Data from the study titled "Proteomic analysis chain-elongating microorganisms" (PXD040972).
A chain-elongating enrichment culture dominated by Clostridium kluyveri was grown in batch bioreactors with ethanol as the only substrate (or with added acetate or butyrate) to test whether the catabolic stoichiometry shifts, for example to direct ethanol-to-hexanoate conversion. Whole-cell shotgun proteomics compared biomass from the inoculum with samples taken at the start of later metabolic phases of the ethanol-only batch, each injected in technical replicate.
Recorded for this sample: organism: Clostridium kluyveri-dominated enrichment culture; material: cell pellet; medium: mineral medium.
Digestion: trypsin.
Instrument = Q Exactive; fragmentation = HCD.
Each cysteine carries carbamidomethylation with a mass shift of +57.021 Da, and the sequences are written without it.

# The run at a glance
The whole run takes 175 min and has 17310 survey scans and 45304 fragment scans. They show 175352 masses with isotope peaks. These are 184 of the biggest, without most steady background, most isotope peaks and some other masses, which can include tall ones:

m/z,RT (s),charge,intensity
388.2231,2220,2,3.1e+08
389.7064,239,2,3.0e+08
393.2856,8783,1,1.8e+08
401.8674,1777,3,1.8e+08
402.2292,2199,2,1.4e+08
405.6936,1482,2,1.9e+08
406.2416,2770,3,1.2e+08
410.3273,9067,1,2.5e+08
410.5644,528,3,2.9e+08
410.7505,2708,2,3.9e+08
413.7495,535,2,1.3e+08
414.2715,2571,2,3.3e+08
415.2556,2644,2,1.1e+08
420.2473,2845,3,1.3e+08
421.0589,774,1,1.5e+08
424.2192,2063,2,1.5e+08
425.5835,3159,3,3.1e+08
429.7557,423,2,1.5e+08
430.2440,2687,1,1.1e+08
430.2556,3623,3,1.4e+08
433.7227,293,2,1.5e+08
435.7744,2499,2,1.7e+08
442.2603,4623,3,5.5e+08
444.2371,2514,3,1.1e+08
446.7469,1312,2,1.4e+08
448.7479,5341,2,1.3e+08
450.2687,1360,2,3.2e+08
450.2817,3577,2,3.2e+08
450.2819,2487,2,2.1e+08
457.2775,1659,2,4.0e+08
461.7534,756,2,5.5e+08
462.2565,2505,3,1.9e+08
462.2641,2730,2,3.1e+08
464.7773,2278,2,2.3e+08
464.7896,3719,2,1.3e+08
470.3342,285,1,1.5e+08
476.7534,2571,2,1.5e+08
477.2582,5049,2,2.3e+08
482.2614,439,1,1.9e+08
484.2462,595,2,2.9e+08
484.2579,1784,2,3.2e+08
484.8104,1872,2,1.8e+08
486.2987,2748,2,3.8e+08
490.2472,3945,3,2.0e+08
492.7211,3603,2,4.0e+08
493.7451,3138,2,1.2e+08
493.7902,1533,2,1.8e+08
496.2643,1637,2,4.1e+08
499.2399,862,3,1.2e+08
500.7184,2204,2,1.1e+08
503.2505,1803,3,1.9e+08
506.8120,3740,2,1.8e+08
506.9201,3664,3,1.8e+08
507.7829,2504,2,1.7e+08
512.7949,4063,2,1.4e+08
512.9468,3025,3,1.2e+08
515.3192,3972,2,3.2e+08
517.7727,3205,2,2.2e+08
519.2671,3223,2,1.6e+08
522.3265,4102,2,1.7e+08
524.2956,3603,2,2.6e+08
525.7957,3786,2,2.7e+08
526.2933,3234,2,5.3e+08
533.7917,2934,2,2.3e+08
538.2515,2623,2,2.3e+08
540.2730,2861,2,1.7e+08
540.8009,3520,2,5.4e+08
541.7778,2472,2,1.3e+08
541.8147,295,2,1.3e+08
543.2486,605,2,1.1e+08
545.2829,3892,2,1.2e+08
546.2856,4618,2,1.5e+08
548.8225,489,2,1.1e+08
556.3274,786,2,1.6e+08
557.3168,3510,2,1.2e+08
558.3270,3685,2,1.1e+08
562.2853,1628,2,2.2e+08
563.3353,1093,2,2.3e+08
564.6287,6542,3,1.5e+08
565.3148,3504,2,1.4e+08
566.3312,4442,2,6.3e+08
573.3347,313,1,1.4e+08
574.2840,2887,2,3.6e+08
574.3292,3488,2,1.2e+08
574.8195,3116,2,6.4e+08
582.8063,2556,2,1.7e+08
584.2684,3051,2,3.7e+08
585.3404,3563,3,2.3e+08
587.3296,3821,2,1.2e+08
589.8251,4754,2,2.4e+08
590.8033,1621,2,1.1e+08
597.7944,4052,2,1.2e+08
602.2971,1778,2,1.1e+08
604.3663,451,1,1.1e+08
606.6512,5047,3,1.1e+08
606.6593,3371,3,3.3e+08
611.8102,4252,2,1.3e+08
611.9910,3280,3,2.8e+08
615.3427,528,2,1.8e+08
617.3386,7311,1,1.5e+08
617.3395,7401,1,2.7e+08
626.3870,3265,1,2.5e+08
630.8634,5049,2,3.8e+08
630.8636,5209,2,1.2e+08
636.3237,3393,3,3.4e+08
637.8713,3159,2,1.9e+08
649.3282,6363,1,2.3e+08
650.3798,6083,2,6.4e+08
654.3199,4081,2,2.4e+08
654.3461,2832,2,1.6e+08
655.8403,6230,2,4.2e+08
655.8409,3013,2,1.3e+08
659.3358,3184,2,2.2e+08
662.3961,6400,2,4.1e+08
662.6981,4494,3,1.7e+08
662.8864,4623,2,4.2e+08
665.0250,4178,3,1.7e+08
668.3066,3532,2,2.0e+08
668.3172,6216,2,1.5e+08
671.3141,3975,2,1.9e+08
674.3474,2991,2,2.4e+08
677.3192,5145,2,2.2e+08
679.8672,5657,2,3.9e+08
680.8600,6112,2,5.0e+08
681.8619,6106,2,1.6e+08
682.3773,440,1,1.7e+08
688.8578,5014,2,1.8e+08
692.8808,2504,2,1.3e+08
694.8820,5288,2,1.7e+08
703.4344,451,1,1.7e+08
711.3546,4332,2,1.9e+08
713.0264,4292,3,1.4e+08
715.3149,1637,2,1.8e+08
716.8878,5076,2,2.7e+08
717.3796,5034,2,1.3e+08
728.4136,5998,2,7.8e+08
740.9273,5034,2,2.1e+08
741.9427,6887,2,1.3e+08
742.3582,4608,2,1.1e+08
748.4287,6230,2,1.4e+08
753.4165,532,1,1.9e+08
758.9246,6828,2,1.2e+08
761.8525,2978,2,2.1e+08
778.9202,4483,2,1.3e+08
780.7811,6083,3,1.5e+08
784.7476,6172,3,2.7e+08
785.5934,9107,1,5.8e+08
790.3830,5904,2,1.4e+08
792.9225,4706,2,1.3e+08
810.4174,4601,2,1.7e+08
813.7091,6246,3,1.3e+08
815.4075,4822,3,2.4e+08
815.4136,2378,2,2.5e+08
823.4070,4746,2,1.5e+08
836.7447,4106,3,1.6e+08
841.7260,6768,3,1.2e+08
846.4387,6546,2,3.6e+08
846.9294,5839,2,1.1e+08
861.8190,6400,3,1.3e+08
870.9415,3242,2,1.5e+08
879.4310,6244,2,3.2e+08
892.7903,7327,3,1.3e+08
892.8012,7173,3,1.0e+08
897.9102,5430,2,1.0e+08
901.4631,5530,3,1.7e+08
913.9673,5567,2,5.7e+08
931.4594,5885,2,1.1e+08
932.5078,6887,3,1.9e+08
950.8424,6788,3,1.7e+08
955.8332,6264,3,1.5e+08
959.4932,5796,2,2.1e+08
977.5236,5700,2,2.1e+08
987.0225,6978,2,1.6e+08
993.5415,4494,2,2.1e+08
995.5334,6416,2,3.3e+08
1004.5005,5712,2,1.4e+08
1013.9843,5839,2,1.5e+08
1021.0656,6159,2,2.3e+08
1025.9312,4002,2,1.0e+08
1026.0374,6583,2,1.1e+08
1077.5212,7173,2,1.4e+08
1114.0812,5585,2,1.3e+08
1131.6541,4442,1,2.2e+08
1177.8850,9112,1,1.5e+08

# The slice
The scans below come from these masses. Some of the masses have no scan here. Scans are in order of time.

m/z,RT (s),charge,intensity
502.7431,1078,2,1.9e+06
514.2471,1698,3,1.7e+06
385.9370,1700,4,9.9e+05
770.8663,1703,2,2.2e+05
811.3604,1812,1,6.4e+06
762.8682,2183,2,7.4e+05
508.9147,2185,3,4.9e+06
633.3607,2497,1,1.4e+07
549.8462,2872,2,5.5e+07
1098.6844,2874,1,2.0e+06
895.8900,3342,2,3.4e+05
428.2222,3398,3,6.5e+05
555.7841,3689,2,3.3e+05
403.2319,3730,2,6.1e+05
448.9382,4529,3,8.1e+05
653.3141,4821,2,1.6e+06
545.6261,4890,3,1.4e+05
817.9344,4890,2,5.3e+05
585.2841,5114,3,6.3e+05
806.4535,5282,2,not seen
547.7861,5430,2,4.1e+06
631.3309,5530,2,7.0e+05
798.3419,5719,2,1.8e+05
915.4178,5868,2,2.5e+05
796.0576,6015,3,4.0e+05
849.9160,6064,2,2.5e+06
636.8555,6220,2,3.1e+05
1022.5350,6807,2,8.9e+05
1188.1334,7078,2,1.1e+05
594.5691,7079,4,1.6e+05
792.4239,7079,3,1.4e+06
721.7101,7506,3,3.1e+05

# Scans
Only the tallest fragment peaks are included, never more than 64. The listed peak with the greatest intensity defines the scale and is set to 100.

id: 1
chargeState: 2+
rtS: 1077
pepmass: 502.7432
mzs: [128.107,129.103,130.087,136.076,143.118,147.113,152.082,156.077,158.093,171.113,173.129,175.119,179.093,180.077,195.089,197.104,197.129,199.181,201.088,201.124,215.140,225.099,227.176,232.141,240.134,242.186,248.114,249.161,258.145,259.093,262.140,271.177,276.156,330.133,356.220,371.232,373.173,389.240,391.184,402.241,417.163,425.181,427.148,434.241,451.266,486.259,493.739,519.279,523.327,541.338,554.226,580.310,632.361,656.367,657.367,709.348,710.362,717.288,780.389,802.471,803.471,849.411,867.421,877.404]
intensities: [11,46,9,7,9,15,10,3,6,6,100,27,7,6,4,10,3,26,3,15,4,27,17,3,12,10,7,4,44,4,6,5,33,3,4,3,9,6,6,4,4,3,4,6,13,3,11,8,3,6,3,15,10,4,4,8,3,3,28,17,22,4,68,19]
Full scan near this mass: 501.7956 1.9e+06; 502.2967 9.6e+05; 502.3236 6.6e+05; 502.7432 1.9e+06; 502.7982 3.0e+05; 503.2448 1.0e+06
Sequence: HSAEEYIR
Reliability: 99%
Assignments: [(136.076, "imm(Y)"), (158.093, "y1-NH3"), (175.119, "y1"), (197.104, "a2"), (225.099, "b2"), (271.177, "y2-NH3"), (417.163, "int(SAEE)"), (425.181, "b4"), (434.241, "y3-NH3"), (451.266, "y3"), (493.739, "precursor-H2O^2"), (554.226, "b5"), (580.310, "y4"), (709.348, "y5"), (717.288, "b6"), (780.389, "y6"), (849.411, "y7-H2O"), (867.421, "y7")]

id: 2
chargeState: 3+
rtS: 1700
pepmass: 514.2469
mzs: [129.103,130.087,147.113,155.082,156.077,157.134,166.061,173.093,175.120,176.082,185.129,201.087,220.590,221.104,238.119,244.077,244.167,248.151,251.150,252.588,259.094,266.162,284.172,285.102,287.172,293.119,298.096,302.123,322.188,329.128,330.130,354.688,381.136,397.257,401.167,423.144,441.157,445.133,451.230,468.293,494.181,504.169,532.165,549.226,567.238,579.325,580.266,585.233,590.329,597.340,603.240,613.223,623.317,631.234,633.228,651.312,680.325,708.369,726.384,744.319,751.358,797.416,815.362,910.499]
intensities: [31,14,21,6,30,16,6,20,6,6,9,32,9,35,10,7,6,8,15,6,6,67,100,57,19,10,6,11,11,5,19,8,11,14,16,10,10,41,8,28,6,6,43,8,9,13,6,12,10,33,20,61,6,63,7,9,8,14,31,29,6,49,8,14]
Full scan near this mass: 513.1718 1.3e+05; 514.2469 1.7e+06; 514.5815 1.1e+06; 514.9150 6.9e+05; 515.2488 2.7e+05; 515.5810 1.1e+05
Sequence: M[+15.9949]HCSVLAEEAIHK
Reliability: 99%
Assignments: [(129.103, "y1-H2O"), (130.087, "y1-NH3"), (147.113, "y1"), (157.134, "int(LA-CO)"), (173.093, "int(AE-CO)"), (185.129, "int(LA)"), (201.087, "int(AE)"), (221.104, "b2-CH4SO"), (251.150, "int(IH)"), (259.094, "int(EE)"), (266.162, "y2-H2O"), (284.172, "y2"), (285.102, "b2"), (298.096, "int(HC)"), (322.188, "int(AIH)"), (330.130, "int(AEE)"), (354.688, "y6-H2O^2"), (381.136, "b3-CH4SO"), (397.257, "y3"), (401.167, "int(AEEA)"), (445.133, "b3"), (451.230, "int(EAIH)"), (468.293, "y4"), (504.169, "a4"), (532.165, "b4"), (567.238, "b5-CH4SO"), (579.325, "y5-H2O"), (597.340, "y5"), (603.240, "a5"), (613.223, "b5-H2O"), (631.234, "b5"), (708.369, "y6-H2O"), (726.384, "y6"), (744.319, "b6"), (751.358, "b7-CH4SO"), (797.416, "y7"), (815.362, "b7"), (910.499, "y8")]

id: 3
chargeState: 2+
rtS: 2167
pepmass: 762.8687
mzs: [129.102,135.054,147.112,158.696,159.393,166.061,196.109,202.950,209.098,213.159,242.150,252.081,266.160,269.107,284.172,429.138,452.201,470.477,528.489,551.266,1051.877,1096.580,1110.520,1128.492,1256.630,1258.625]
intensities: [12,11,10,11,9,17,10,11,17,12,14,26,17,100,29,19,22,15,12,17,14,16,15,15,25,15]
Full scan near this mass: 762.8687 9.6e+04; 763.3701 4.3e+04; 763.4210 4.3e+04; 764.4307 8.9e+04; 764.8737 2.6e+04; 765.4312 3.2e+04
Against scan 2, this peptide measures about 16.00 Da lighter. The peaks in common include that scan's y1 and y2. Shifted by that mass: that scan's b2 to 269.107, b3 to 429.138.
Sequence: MHCSVLAEEAIHK
Reliability: 90%
Assignments: [(129.102, "y1-H2O"), (147.112, "y1"), (213.159, "int(VL)"), (266.160, "y2-H2O"), (269.107, "b2"), (284.172, "y2"), (429.138, "b3"), (1128.492, "b10"), (1256.630, "y11")]

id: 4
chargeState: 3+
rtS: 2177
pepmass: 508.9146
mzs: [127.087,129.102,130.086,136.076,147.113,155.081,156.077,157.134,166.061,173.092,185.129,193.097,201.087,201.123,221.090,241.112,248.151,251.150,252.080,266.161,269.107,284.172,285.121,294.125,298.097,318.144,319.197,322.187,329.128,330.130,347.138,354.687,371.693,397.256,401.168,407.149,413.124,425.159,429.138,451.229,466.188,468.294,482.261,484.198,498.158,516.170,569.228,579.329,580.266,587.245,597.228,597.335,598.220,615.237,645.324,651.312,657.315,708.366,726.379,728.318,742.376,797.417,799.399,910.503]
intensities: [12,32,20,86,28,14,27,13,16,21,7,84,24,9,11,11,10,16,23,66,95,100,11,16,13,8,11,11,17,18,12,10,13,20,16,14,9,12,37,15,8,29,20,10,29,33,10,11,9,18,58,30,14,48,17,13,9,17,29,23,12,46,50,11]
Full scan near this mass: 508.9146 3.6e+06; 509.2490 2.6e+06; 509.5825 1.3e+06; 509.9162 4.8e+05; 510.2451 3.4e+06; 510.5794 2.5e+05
Same neutral mass as scan 3, at another charge and at about the same time. Recurring here: scan 3's b2, b3, y1 and y2.
Sequence: MHCSVLAEEAIHK
Reliability: 99%
Assignments: [(129.102, "y1-H2O"), (130.086, "y1-NH3"), (147.113, "y1"), (157.134, "int(LA-CO)"), (173.092, "int(AE-CO)"), (185.129, "int(LA)"), (201.087, "int(AE)"), (241.112, "a2"), (251.150, "int(IH)"), (266.161, "y2-H2O"), (269.107, "b2"), (284.172, "y2"), (298.097, "int(HC)"), (322.187, "int(AIH)"), (329.128, "int(CSV-H2O)"), (330.130, "int(AEE)"), (347.138, "int(CSV)"), (354.687, "y6-H2O^2"), (397.256, "y3"), (401.168, "int(AEEA)"), (429.138, "b3"), (451.229, "int(EAIH)"), (468.294, "y4"), (484.198, "int(HCSV)"), (498.158, "b4-H2O"), (516.170, "b4"), (579.329, "y5-H2O"), (587.245, "a5"), (597.228, "b5-H2O"), (597.335, "y5"), (615.237, "b5"), (708.366, "y6-H2O"), (726.379, "y6"), (728.318, "b6"), (797.417, "y7"), (910.503, "y8")]

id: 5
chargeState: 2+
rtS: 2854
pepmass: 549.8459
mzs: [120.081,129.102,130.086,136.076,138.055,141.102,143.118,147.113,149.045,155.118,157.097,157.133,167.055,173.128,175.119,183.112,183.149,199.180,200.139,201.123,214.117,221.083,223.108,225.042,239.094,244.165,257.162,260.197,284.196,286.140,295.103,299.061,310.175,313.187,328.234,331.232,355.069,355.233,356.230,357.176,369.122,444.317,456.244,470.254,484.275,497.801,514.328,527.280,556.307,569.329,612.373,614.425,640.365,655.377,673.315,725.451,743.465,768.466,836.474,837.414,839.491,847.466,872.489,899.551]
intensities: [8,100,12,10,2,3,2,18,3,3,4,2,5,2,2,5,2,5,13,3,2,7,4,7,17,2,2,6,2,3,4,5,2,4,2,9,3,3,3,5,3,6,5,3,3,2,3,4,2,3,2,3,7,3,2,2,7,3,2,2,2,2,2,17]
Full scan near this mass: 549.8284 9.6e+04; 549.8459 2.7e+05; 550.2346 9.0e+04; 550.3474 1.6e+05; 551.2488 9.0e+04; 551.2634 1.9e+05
Sequence: AKGVEAVLAIK
Reliability: 99%
Assignments: [(129.102, "y1-H2O"), (130.086, "y1-NH3"), (147.113, "y1"), (183.112, "b2-NH3"), (200.139, "b2"), (257.162, "b3"), (260.197, "y2"), (284.196, "int(AVL)"), (286.140, "int(GVE)"), (328.234, "a4"), (331.232, "y3"), (355.233, "int(AVLA)"), (356.230, "b4"), (357.176, "int(GVEA)"), (444.317, "y4"), (514.328, "y10^2"), (556.307, "b6"), (614.425, "y6"), (655.377, "b7"), (725.451, "y7-H2O"), (743.465, "y7"), (768.466, "b8"), (839.491, "b9"), (899.551, "y9")]

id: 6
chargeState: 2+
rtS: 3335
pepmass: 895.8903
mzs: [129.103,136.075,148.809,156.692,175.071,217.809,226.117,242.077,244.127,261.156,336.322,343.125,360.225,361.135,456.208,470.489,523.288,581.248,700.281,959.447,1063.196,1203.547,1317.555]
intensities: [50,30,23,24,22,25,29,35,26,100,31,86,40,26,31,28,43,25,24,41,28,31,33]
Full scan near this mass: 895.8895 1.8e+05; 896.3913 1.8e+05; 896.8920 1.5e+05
Sequence: DSGTLNDEGSYEYVNK
Reliability: 90%
Assignments: [(129.103, "y1-H2O"), (136.075, "imm(Y)"), (175.071, "a2"), (242.077, "b3-H2O"), (244.127, "y2-NH3"), (261.156, "y2"), (343.125, "b4-H2O"), (360.225, "y3"), (361.135, "b4"), (456.208, "b5-H2O"), (523.288, "y4"), (959.447, "y8"), (1317.555, "y11")]

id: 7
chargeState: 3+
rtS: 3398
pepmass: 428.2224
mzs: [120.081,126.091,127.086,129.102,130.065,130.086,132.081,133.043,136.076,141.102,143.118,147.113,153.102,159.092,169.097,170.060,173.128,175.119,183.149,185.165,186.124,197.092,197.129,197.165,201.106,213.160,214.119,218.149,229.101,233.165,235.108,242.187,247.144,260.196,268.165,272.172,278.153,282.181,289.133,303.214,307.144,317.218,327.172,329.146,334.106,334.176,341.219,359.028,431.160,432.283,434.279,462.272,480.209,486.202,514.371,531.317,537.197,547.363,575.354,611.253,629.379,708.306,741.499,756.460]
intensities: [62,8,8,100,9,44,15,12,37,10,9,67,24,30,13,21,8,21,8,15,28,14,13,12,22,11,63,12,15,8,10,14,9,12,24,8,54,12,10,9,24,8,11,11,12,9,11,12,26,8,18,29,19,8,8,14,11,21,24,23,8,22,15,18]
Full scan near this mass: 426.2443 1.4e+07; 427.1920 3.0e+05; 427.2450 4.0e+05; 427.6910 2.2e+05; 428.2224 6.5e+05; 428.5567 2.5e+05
Sequence: KLGYIPMSDMK
Reliability: 99%
Assignments: [(129.102, "y1-H2O"), (130.086, "y1-NH3"), (136.076, "imm(Y)"), (141.102, "b3-H2O^2"), (147.113, "y1"), (197.092, "y3^2"), (242.187, "b2"), (278.153, "y2"), (282.181, "b3-NH3"), (334.106, "int(MSD)"), (334.176, "int(LGY)"), (431.160, "int(PMSD)"), (434.279, "a4"), (462.272, "b4"), (480.209, "y4"), (547.363, "a5"), (575.354, "b5"), (611.253, "y5"), (708.306, "y6")]

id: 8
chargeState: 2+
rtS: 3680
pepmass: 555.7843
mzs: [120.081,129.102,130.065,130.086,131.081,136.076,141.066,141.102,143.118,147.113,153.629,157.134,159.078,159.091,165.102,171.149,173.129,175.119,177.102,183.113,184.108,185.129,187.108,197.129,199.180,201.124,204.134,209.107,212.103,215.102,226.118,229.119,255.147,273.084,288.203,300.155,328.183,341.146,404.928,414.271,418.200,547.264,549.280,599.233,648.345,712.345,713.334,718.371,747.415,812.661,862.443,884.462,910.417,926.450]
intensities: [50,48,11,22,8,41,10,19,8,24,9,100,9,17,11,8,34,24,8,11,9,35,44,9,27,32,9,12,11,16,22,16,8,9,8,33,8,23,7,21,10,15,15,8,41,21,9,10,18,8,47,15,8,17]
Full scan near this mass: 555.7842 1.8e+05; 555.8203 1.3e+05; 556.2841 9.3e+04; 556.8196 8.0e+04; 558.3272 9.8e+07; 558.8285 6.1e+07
Sequence: ALDVYNM[+15.9949]LR
Reliability: 99%
Assignments: [(136.076, "imm(Y)"), (157.134, "a2"), (175.119, "y1"), (185.129, "b2"), (288.203, "y2"), (300.155, "b3"), (549.280, "y4"), (648.345, "y5-CH4SO"), (712.345, "y5"), (747.415, "y6-CH4SO"), (862.443, "y7-CH4SO"), (926.450, "y7")]

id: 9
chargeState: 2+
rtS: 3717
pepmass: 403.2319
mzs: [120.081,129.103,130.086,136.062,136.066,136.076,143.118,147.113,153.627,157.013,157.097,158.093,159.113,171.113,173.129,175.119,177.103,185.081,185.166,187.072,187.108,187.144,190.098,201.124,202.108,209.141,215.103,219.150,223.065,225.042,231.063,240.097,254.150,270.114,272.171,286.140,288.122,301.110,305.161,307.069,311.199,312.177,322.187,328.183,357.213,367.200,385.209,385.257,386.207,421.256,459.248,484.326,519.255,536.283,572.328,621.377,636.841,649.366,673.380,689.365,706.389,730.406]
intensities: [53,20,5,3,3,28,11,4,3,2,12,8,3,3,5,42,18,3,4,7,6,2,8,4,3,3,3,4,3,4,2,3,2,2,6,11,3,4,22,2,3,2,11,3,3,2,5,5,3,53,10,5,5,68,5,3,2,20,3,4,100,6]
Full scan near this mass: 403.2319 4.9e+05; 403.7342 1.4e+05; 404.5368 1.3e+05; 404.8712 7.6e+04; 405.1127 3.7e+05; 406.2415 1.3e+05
Sequence: VGIDVFR
Reliability: 99%
Assignments: [(120.081, "imm(F)"), (129.103, "a2"), (143.118, "int(GI-CO)"), (157.097, "b2"), (158.093, "y1-NH3"), (171.113, "int(GI)"), (175.119, "y1"), (187.108, "int(DV-CO)"), (215.103, "int(DV)"), (286.140, "int(GID)"), (305.161, "y2-NH3"), (322.187, "y2"), (357.213, "a4"), (367.200, "b4-H2O"), (385.209, "b4"), (421.256, "y3"), (519.255, "y4-NH3"), (536.283, "y4"), (649.366, "y5"), (689.365, "y6-NH3"), (706.389, "y6")]

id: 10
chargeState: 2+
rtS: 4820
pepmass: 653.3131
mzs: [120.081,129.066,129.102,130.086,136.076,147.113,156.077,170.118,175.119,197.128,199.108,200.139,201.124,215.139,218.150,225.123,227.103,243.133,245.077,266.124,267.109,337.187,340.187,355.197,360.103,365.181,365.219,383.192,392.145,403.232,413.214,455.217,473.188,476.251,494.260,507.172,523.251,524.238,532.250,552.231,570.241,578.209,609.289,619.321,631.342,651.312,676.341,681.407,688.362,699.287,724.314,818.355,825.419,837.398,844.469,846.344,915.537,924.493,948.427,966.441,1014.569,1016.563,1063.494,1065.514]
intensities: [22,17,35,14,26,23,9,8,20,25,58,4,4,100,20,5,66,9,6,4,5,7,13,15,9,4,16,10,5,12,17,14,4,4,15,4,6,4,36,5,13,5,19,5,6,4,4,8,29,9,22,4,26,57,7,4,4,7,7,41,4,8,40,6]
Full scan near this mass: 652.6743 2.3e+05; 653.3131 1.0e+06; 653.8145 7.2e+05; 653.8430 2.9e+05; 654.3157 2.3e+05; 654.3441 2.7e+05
Sequence: EIPELDDEFAK
Reliability: 99%
Assignments: [(120.081, "imm(F)"), (129.102, "y1-H2O"), (130.086, "y1-NH3"), (147.113, "y1"), (199.108, "int(PE-CO)"), (200.139, "y2-H2O"), (201.124, "y2-NH3"), (215.139, "a2"), (218.150, "y2"), (225.123, "b2-H2O"), (227.103, "int(PE)"), (243.133, "b2"), (245.077, "int(DE)"), (340.187, "b3"), (360.103, "int(DDE)"), (365.219, "y3"), (392.145, "int(DEF)"), (455.217, "int(PELD)"), (473.188, "int(ELDD)"), (476.251, "y4-H2O"), (494.260, "y4"), (507.172, "int(DDEF)"), (523.251, "y9-H2O^2"), (532.250, "y9^2"), (570.241, "int(PELDD)"), (609.289, "y5"), (699.287, "int(PELDDE)"), (724.314, "y6"), (837.398, "y7"), (948.427, "y8-H2O"), (966.441, "y8"), (1063.494, "y9")]

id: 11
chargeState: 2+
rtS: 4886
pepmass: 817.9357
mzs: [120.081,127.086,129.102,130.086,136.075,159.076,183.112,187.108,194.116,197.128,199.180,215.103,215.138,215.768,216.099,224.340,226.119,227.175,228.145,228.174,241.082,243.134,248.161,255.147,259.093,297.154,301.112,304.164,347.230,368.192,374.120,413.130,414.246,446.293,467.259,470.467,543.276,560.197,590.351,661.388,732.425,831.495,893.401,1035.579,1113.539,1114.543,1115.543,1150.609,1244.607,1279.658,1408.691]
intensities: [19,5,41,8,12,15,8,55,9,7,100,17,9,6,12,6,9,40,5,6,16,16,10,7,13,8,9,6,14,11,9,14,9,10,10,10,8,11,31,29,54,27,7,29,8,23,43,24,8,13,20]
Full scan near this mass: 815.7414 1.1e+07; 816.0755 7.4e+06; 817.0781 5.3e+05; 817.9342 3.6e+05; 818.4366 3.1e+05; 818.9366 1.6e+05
Sequence: IIEEDGFVAAGSVVTK
Reliability: 99%
Assignments: [(120.081, "imm(F)"), (129.102, "y1-H2O"), (130.086, "y1-NH3"), (187.108, "int(SV)"), (199.180, "a2"), (215.138, "int(IE-CO)"), (216.099, "int(AGS)"), (227.175, "b2"), (241.082, "int(EE-H2O)"), (243.134, "int(IE)"), (248.161, "y2"), (259.093, "int(EE)"), (304.164, "int(GFV)"), (347.230, "y3"), (374.120, "int(EED)"), (446.293, "y4"), (467.259, "b4-H2O"), (590.351, "y6"), (661.388, "y7"), (732.425, "y8"), (831.495, "y9"), (1035.579, "y11"), (1150.609, "y12"), (1279.658, "y13"), (1408.691, "y14")]

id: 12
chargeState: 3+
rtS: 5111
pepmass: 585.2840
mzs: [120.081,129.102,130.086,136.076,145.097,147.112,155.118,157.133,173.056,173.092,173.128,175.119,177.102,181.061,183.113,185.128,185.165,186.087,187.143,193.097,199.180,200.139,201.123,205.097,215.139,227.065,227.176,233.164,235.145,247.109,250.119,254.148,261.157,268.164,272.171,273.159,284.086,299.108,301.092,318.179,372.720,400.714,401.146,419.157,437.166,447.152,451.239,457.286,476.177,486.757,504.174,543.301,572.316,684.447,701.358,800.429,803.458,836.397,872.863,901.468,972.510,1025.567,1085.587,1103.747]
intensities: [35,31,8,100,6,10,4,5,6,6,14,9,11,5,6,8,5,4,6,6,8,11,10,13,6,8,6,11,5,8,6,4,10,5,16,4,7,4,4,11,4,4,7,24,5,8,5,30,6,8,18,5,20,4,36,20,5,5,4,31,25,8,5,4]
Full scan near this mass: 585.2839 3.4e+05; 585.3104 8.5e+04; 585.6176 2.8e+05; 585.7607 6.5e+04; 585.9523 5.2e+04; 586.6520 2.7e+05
Sequence: EN[+0.9840]GYGFLATVEDGKPR
Reliability: 90%
Assignments: [(120.081, "imm(F)"), (136.076, "imm(Y)"), (145.097, "int(AT-CO)"), (157.133, "int(LA-CO)"), (173.056, "int(N[+0.9840]G)"), (173.092, "int(AT)"), (173.128, "int(TV-CO)"), (175.119, "y1"), (177.102, "int(GF-CO)"), (183.113, "int(TV-H2O)"), (185.128, "int(LA)"), (201.123, "int(TV)"), (205.097, "int(GF)"), (227.065, "b2-H2O"), (233.164, "int(FL-CO)"), (261.157, "int(FL)"), (272.171, "y2"), (284.086, "b3-H2O"), (318.179, "int(GFL)"), (400.714, "y7^2"), (447.152, "b4-H2O"), (451.239, "y8^2"), (457.286, "y4"), (486.757, "y9^2"), (504.174, "b5-H2O"), (543.301, "y10^2"), (572.316, "y5"), (701.358, "y6"), (800.429, "y7"), (901.468, "y8"), (972.510, "y9"), (1085.587, "y10")]

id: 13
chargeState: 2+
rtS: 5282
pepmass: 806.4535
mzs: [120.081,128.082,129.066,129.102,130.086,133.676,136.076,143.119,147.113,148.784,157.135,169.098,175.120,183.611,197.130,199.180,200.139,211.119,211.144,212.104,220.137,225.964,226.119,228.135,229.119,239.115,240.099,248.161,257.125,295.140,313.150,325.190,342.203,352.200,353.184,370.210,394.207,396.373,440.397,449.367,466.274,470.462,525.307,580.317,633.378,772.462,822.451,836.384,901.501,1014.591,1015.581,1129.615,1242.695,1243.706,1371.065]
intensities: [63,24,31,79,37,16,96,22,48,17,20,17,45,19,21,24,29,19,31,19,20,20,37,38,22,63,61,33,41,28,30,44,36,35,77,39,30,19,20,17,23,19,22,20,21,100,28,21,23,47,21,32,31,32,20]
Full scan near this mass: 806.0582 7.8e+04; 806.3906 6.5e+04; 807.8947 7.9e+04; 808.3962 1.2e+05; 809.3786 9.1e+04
Sequence: QQILDIEPQSVITK
Reliability: 99%
Assignments: [(129.102, "y1-H2O"), (130.086, "y1-NH3"), (147.113, "y1"), (239.115, "b2-H2O"), (240.099, "b2-NH3"), (248.161, "y2"), (257.125, "b2"), (295.140, "int(PQS-H2O)"), (313.150, "int(PQS)"), (342.203, "int(ILD)"), (352.200, "b3-H2O"), (353.184, "b3-NH3"), (370.210, "b3"), (525.307, "int(PQSVI)"), (772.462, "y7"), (901.501, "y8"), (1014.591, "y9"), (1129.615, "y10"), (1242.695, "y11"), (1243.706, "y11 M+1")]

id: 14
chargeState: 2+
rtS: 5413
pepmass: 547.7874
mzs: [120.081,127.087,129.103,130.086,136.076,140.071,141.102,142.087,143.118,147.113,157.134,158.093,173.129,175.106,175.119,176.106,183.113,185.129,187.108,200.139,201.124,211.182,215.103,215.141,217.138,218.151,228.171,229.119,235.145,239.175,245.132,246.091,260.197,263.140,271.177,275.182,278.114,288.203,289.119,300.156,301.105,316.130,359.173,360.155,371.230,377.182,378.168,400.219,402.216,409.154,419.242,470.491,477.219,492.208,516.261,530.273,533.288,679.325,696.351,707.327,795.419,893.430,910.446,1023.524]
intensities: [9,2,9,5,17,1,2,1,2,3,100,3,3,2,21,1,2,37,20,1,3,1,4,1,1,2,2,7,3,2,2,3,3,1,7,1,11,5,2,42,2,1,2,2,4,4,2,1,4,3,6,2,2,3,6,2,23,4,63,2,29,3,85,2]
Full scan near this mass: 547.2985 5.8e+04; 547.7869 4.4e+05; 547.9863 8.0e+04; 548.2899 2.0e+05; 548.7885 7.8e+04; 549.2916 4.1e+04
Compared with scan 8, this peptide measures about 15.99 Da lighter. Shared peaks include scan 8's b2, b3, y1 and y2. Shifted by that mass: scan 8's y4 to 533.288, y5 to 696.351, y7 to 910.446.
Sequence: ALDVYNMLR
Reliability: 99%
Assignments: [(136.076, "imm(Y)"), (157.134, "a2"), (158.093, "y1-NH3"), (175.119, "y1"), (185.129, "b2"), (187.108, "int(DV-CO)"), (201.124, "int(LD-CO)"), (215.103, "int(DV)"), (217.138, "int(ML-CO)"), (229.119, "int(LD)"), (235.145, "int(VY-CO)"), (245.132, "int(ML)"), (246.091, "int(NM)"), (263.140, "int(VY)"), (271.177, "y2-NH3"), (278.114, "int(YN)"), (288.203, "y2"), (300.156, "b3"), (359.173, "int(NML)"), (377.182, "int(VYN)"), (378.168, "int(DVY)"), (402.216, "y3-NH3"), (409.154, "int(YNM)"), (419.242, "y3"), (492.208, "int(DVYN)"), (516.261, "y4-NH3"), (533.288, "y4"), (679.325, "y5-NH3"), (696.351, "y5"), (795.419, "y6"), (910.446, "y7"), (1023.524, "y8")]

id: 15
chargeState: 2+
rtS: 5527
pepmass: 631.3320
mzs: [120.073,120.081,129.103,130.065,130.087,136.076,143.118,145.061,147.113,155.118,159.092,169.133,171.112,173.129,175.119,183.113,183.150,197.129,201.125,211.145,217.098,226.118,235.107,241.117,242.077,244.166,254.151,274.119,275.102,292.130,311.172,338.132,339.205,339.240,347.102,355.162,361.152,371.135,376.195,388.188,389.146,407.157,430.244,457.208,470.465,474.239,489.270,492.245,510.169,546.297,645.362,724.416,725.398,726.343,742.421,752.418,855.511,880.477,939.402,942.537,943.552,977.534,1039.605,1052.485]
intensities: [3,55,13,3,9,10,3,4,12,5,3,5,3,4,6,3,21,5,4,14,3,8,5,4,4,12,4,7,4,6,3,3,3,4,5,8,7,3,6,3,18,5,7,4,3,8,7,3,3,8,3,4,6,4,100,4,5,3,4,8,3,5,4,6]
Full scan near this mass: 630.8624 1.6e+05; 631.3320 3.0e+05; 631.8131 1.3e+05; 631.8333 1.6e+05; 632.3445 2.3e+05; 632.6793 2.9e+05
Sequence: DGFSIPVGISNR
Reliability: 99%
Assignments: [(120.081, "imm(F)"), (143.118, "int(GI-CO)"), (145.061, "a2"), (169.133, "int(PV-CO)"), (171.112, "int(GI)"), (173.129, "int(SI-CO)"), (175.119, "y1"), (183.113, "int(SI-H2O)"), (183.150, "int(IP-CO)"), (197.129, "int(PV)"), (201.125, "int(SI)"), (211.145, "int(IP)"), (217.098, "int(FS-H2O)"), (235.107, "int(FS)"), (254.151, "int(PVG)"), (292.130, "a3"), (376.195, "y3"), (389.146, "b4-H2O"), (407.157, "b4"), (489.270, "y4"), (546.297, "y5"), (645.362, "y6"), (724.416, "y7-H2O"), (725.398, "y7-NH3"), (742.421, "y7"), (855.511, "y8"), (942.537, "y9")]

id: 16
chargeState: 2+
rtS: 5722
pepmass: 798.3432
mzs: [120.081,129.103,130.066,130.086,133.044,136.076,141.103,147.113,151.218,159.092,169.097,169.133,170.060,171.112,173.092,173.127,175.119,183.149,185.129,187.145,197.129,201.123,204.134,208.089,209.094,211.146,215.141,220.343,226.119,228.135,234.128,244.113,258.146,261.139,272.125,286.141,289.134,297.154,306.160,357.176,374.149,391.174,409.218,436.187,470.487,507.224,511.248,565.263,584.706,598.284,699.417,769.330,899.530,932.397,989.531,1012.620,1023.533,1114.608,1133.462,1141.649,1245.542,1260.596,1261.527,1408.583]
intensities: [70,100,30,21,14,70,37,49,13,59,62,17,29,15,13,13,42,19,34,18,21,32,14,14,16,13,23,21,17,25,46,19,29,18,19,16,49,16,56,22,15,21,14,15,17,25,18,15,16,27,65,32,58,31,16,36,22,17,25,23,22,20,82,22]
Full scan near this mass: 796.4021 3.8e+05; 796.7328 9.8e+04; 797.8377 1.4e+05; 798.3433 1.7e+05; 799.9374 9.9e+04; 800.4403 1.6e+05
Sequence: WFGASNYACEFSR with an M+1 precursor
Reliability: 99%
Assignments: [(120.081, "imm(F)"), (133.044, "imm(C(cam))"), (136.076, "imm(Y)"), (159.092, "imm(W)"), (175.119, "y1"), (306.160, "a2"), (391.174, "b3"), (409.218, "y3"), (769.330, "y6"), (932.397, "y7"), (1133.462, "y9"), (1261.527, "y11"), (1408.583, "y12")]

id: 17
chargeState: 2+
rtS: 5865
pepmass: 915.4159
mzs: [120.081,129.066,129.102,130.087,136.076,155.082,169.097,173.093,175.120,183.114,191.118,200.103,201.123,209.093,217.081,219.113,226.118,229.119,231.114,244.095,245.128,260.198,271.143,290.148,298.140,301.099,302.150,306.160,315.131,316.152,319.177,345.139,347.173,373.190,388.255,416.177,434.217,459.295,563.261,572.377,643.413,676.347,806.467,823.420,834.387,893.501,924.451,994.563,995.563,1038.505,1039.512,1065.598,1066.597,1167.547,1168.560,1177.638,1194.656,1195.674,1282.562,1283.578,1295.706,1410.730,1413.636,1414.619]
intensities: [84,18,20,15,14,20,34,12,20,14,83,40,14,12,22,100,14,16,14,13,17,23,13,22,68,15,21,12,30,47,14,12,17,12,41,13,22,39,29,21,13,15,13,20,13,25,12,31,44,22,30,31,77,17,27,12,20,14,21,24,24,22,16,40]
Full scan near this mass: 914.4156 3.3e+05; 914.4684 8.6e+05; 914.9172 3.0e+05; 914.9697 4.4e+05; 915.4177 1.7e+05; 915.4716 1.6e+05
Sequence: VSEVMDENTFIEQMR with an M+2 precursor
Reliability: 99%
Assignments: [(120.081, "imm(F)"), (169.097, "b2-H2O"), (175.120, "y1"), (298.140, "b3-H2O"), (306.160, "y2"), (316.152, "b3"), (345.139, "int(ENT)"), (434.217, "y3"), (563.261, "y4"), (676.347, "y5"), (823.420, "y6"), (924.451, "y7"), (1038.505, "y8"), (1039.512, "y8 M+1"), (1167.547, "y9"), (1168.560, "y9 M+1"), (1282.562, "y10"), (1413.636, "y11")]

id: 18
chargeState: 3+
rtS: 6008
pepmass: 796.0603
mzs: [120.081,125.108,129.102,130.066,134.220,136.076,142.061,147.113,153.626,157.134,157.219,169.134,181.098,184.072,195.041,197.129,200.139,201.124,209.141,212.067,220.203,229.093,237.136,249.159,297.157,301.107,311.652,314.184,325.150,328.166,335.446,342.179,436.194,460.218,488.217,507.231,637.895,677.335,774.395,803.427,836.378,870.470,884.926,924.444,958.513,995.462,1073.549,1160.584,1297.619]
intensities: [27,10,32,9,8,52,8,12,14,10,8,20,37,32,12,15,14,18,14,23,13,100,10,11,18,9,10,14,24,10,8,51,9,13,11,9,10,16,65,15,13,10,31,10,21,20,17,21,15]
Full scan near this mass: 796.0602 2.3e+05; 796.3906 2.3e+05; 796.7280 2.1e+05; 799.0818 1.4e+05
Sequence: NNIYIPTLCHSDALPGLATCR
Reliability: 99%
Assignments: [(136.076, "imm(Y)"), (212.067, "b2-NH3"), (229.093, "b2"), (314.184, "a3"), (325.150, "b3-NH3"), (342.179, "b3"), (436.194, "y3"), (488.217, "b4-NH3"), (507.231, "y4"), (677.335, "y6"), (774.395, "y7"), (884.926, "y16^2"), (958.513, "y9"), (1073.549, "y10"), (1160.584, "y11"), (1297.619, "y12")]

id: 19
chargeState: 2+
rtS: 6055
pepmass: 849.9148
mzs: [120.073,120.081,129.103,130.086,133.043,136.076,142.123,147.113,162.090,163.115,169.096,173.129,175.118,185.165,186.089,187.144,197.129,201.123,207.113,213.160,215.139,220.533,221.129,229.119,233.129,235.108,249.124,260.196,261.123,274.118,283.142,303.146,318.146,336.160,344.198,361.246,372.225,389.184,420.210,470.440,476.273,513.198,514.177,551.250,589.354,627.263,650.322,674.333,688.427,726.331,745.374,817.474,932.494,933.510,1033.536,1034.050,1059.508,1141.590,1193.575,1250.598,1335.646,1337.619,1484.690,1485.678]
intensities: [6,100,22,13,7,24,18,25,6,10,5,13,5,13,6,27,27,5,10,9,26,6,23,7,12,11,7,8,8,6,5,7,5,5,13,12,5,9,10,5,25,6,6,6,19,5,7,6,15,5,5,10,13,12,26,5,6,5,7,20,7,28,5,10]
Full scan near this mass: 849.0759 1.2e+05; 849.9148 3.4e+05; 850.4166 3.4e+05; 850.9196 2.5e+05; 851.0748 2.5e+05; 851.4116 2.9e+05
Sequence: ITFSGCTDEVIDTLK
Reliability: 99%
Assignments: [(120.081, "imm(F)"), (129.103, "y1-H2O"), (130.086, "y1-NH3"), (133.043, "imm(C(cam))"), (147.113, "y1"), (185.165, "int(VI-CO)"), (187.144, "a2"), (197.129, "b2-H2O"), (201.123, "int(EV-CO)"), (207.113, "int(FS-CO)"), (213.160, "int(VI)"), (215.139, "b2"), (221.129, "int(TF-CO)"), (229.119, "int(EV)"), (235.108, "int(FS)"), (249.124, "int(TF)"), (260.196, "y2"), (344.198, "b3-H2O"), (361.246, "y3"), (476.273, "y4"), (589.354, "y5"), (688.427, "y6"), (817.474, "y7"), (932.494, "y8"), (1033.536, "y9"), (1193.575, "y10"), (1250.598, "y11"), (1337.619, "y12"), (1484.690, "y13")]

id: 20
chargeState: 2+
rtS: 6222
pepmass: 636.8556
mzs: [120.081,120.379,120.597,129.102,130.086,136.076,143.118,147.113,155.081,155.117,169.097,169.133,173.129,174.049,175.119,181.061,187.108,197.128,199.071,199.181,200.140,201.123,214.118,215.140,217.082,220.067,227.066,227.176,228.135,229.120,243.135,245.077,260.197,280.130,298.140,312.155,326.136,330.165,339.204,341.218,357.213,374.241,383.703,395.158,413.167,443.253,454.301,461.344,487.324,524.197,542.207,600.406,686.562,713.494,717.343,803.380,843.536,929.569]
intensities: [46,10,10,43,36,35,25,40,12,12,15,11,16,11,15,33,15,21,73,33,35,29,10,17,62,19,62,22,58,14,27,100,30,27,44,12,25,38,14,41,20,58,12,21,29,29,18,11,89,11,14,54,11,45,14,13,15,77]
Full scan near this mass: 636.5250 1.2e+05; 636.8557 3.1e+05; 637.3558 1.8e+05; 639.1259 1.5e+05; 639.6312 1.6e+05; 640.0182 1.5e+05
Sequence: EDVSELILNIK
Reliability: 99%
Assignments: [(129.102, "y1-H2O"), (130.086, "y1-NH3"), (147.113, "y1"), (169.097, "int(VS-H2O)"), (187.108, "int(VS)"), (199.181, "int(LI-CO)"), (200.140, "int(LN-CO)"), (215.140, "int(EL-CO)"), (217.082, "a2"), (227.066, "b2-H2O"), (227.176, "int(LI)"), (228.135, "int(LN)"), (243.135, "int(EL)"), (245.077, "b2"), (260.197, "y2"), (312.155, "int(SEL-H2O)"), (326.136, "b3-H2O"), (330.165, "int(SEL)"), (341.218, "int(ILN)"), (357.213, "y3-NH3"), (374.241, "y3"), (413.167, "b4-H2O"), (443.253, "int(SELI)"), (454.301, "int(LILN)"), (487.324, "y4"), (542.207, "b5-H2O"), (600.406, "y5"), (713.494, "y6"), (929.569, "y8")]

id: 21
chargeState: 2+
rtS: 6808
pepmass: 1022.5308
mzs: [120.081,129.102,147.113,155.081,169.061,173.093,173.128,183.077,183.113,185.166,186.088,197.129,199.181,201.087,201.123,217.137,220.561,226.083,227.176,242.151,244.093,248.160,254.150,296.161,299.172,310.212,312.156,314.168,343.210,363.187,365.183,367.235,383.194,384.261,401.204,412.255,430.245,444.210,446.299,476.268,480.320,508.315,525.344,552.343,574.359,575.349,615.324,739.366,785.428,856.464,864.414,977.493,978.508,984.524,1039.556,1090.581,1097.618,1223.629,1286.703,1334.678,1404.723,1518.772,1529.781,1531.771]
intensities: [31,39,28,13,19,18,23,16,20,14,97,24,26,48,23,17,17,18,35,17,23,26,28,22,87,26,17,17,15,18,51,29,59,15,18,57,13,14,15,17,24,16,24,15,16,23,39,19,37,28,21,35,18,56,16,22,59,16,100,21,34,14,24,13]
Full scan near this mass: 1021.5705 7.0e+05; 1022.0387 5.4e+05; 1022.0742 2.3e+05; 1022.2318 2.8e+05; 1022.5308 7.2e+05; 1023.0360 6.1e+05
Sequence: EALSLNEPVIIECVIDTK with an M+1 precursor
Reliability: 85%
Assignments: [(129.102, "y1-H2O"), (147.113, "y1"), (173.093, "a2"), (183.077, "b2-H2O"), (201.087, "b2"), (248.160, "y2"), (296.161, "b3-H2O"), (310.212, "int(PVI)"), (314.168, "b3"), (363.187, "y3"), (383.194, "b4-H2O"), (401.204, "b4"), (444.210, "int(SLNE)"), (476.268, "y4"), (552.343, "int(PVIIE)"), (575.349, "y5"), (739.366, "b7-H2O"), (856.464, "y15-H2O^2"), (864.414, "y7"), (977.493, "y8"), (1090.581, "y9"), (1286.703, "y11"), (1529.781, "y13")]

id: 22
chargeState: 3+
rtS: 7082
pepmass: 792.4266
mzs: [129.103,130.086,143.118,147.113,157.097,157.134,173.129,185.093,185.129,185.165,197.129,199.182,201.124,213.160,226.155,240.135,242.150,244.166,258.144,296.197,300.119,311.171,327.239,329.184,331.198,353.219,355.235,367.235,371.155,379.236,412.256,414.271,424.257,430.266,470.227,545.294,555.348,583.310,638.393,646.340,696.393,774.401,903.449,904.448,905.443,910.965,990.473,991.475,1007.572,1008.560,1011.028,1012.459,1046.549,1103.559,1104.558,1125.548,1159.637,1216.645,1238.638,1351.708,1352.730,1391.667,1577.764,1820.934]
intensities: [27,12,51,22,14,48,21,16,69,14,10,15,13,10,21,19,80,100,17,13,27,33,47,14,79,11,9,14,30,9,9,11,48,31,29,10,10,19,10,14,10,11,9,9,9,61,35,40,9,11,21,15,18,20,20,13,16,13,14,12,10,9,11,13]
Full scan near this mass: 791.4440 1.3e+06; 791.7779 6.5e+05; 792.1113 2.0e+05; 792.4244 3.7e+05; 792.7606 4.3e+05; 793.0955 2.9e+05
Sequence: LAGISIPSDAVILLSEQTDVSPK with a sodium ion in place of a proton (+21.982 Da) (unlocalised)
Reliability: 90%
Assignments: [(129.103, "y1-H2O"), (130.086, "y1-NH3"), (147.113, "y1"), (157.097, "y3-H2O^2"), (157.134, "a2"), (173.129, "int(IS-CO)"), (185.093, "int(PS)"), (185.129, "b2"), (185.165, "int(VI-CO)"), (201.124, "int(IS)"), (213.160, "int(VI)"), (226.155, "y2-H2O"), (240.135, "int(GIS-H2O)"), (242.150, "b3"), (244.166, "y2"), (258.144, "int(GIS)"), (327.239, "a4"), (329.184, "int(AGIS)"), (331.198, "y3"), (355.235, "b4"), (412.256, "y4-H2O"), (424.257, "b5-H2O"), (430.266, "y4"), (545.294, "y5"), (555.348, "b6"), (646.340, "y6"), (774.401, "y7"), (903.449, "y8"), (904.448, "y8 M+1"), (905.443, "y8 M+2"), (910.965, "y17^2"), (990.473, "y9"), (991.475, "y9 M+1"), (1011.028, "y19^2"), (1046.549, "b11"), (1103.559, "y10"), (1104.558, "y10 M+1"), (1159.637, "b12"), (1216.645, "y11"), (1820.934, "y17")]

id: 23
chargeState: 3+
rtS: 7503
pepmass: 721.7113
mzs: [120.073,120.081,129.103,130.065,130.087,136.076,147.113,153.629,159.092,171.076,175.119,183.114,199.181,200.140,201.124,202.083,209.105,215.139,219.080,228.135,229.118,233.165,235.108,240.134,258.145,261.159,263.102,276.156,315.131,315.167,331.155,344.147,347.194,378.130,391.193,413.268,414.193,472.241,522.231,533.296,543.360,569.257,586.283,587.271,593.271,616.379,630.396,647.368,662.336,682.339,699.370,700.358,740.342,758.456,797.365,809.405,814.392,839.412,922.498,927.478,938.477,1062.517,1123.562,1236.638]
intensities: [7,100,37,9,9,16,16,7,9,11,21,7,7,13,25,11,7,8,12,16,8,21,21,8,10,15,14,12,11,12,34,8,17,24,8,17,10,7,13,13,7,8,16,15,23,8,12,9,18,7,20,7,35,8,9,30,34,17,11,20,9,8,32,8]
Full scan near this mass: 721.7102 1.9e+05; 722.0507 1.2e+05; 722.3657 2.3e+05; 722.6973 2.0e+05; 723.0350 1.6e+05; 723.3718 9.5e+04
Sequence: DIKN[+0.9840]DINIISNLFESVAEK
Reliability: 90%
Lower-ranked matches: DIKNDIN[+0.9840]IISNLFESVAEK, probability 10%
Assignments, taking the likeliest candidate: [(120.081, "imm(F)"), (129.103, "y1-H2O"), (130.087, "y1-NH3"), (147.113, "y1"), (200.140, "int(IN-CO)"), (201.124, "a2"), (202.083, "int(SN)"), (228.135, "int(IN)"), (229.118, "b2"), (233.165, "int(LF-CO)"), (258.145, "y2-H2O"), (261.159, "int(LF)"), (276.156, "y2"), (315.167, "int(ISN)"), (344.147, "int(N[+0.9840]DI)"), (347.194, "y3"), (472.241, "b4"), (533.296, "y5"), (569.257, "b5-H2O"), (587.271, "b5"), (662.336, "y6"), (682.339, "b6-H2O"), (700.358, "b6"), (797.365, "b7-NH3"), (809.405, "y7"), (814.392, "b7"), (922.498, "y8"), (927.478, "b8"), (1123.562, "y10"), (1236.638, "y11")]

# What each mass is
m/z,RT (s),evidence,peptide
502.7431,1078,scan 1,HSAEEYIR
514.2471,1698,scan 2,M[+15.9949]HCSVLAEEAIHK
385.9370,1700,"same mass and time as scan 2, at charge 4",M[+15.9949]HCSVLAEEAIHK
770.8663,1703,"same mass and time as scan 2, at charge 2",M[+15.9949]HCSVLAEEAIHK
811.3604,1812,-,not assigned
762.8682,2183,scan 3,MHCSVLAEEAIHK
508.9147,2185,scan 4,MHCSVLAEEAIHK
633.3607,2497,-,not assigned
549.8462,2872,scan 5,AKGVEAVLAIK
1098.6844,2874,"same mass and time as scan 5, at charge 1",AKGVEAVLAIK
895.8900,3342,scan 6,DSGTLNDEGSYEYVNK
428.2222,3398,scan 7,KLGYIPMSDMK
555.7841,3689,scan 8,ALDVYNM[+15.9949]LR
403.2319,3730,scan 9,VGIDVFR
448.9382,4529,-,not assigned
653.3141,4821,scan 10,EIPELDDEFAK
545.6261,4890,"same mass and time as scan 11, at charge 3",IIEEDGFVAAGSVVTK
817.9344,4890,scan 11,IIEEDGFVAAGSVVTK
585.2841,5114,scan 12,EN[+0.9840]GYGFLATVEDGKPR
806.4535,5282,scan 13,QQILDIEPQSVITK
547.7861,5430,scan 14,ALDVYNMLR
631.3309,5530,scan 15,DGFSIPVGISNR
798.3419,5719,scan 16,WFGASNYACEFSR with an M+1 precursor
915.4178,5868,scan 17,VSEVMDENTFIEQMR with an M+2 precursor
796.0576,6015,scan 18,NNIYIPTLCHSDALPGLATCR
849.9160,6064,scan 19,ITFSGCTDEVIDTLK
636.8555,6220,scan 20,EDVSELILNIK
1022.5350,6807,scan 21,EALSLNEPVIIECVIDTK with an M+1 precursor
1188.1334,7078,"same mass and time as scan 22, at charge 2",LAGISIPSDAVILLSEQTDVSPK with a sodium ion in place of a proton (+21.982 Da) (unlocalised)
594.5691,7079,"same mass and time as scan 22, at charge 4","LAGISIPSDAVILLSEQTDVSPK and a sodium ion in place of a proton (+21.982 Da), position not fixed by the fragments"
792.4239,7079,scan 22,"LAGISIPSDAVILLSEQTDVSPK plus a sodium ion in place of a proton (+21.982 Da), site not determined"
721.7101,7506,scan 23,DIKN[+0.9840]DINIISNLFESVAEK (site uncertain)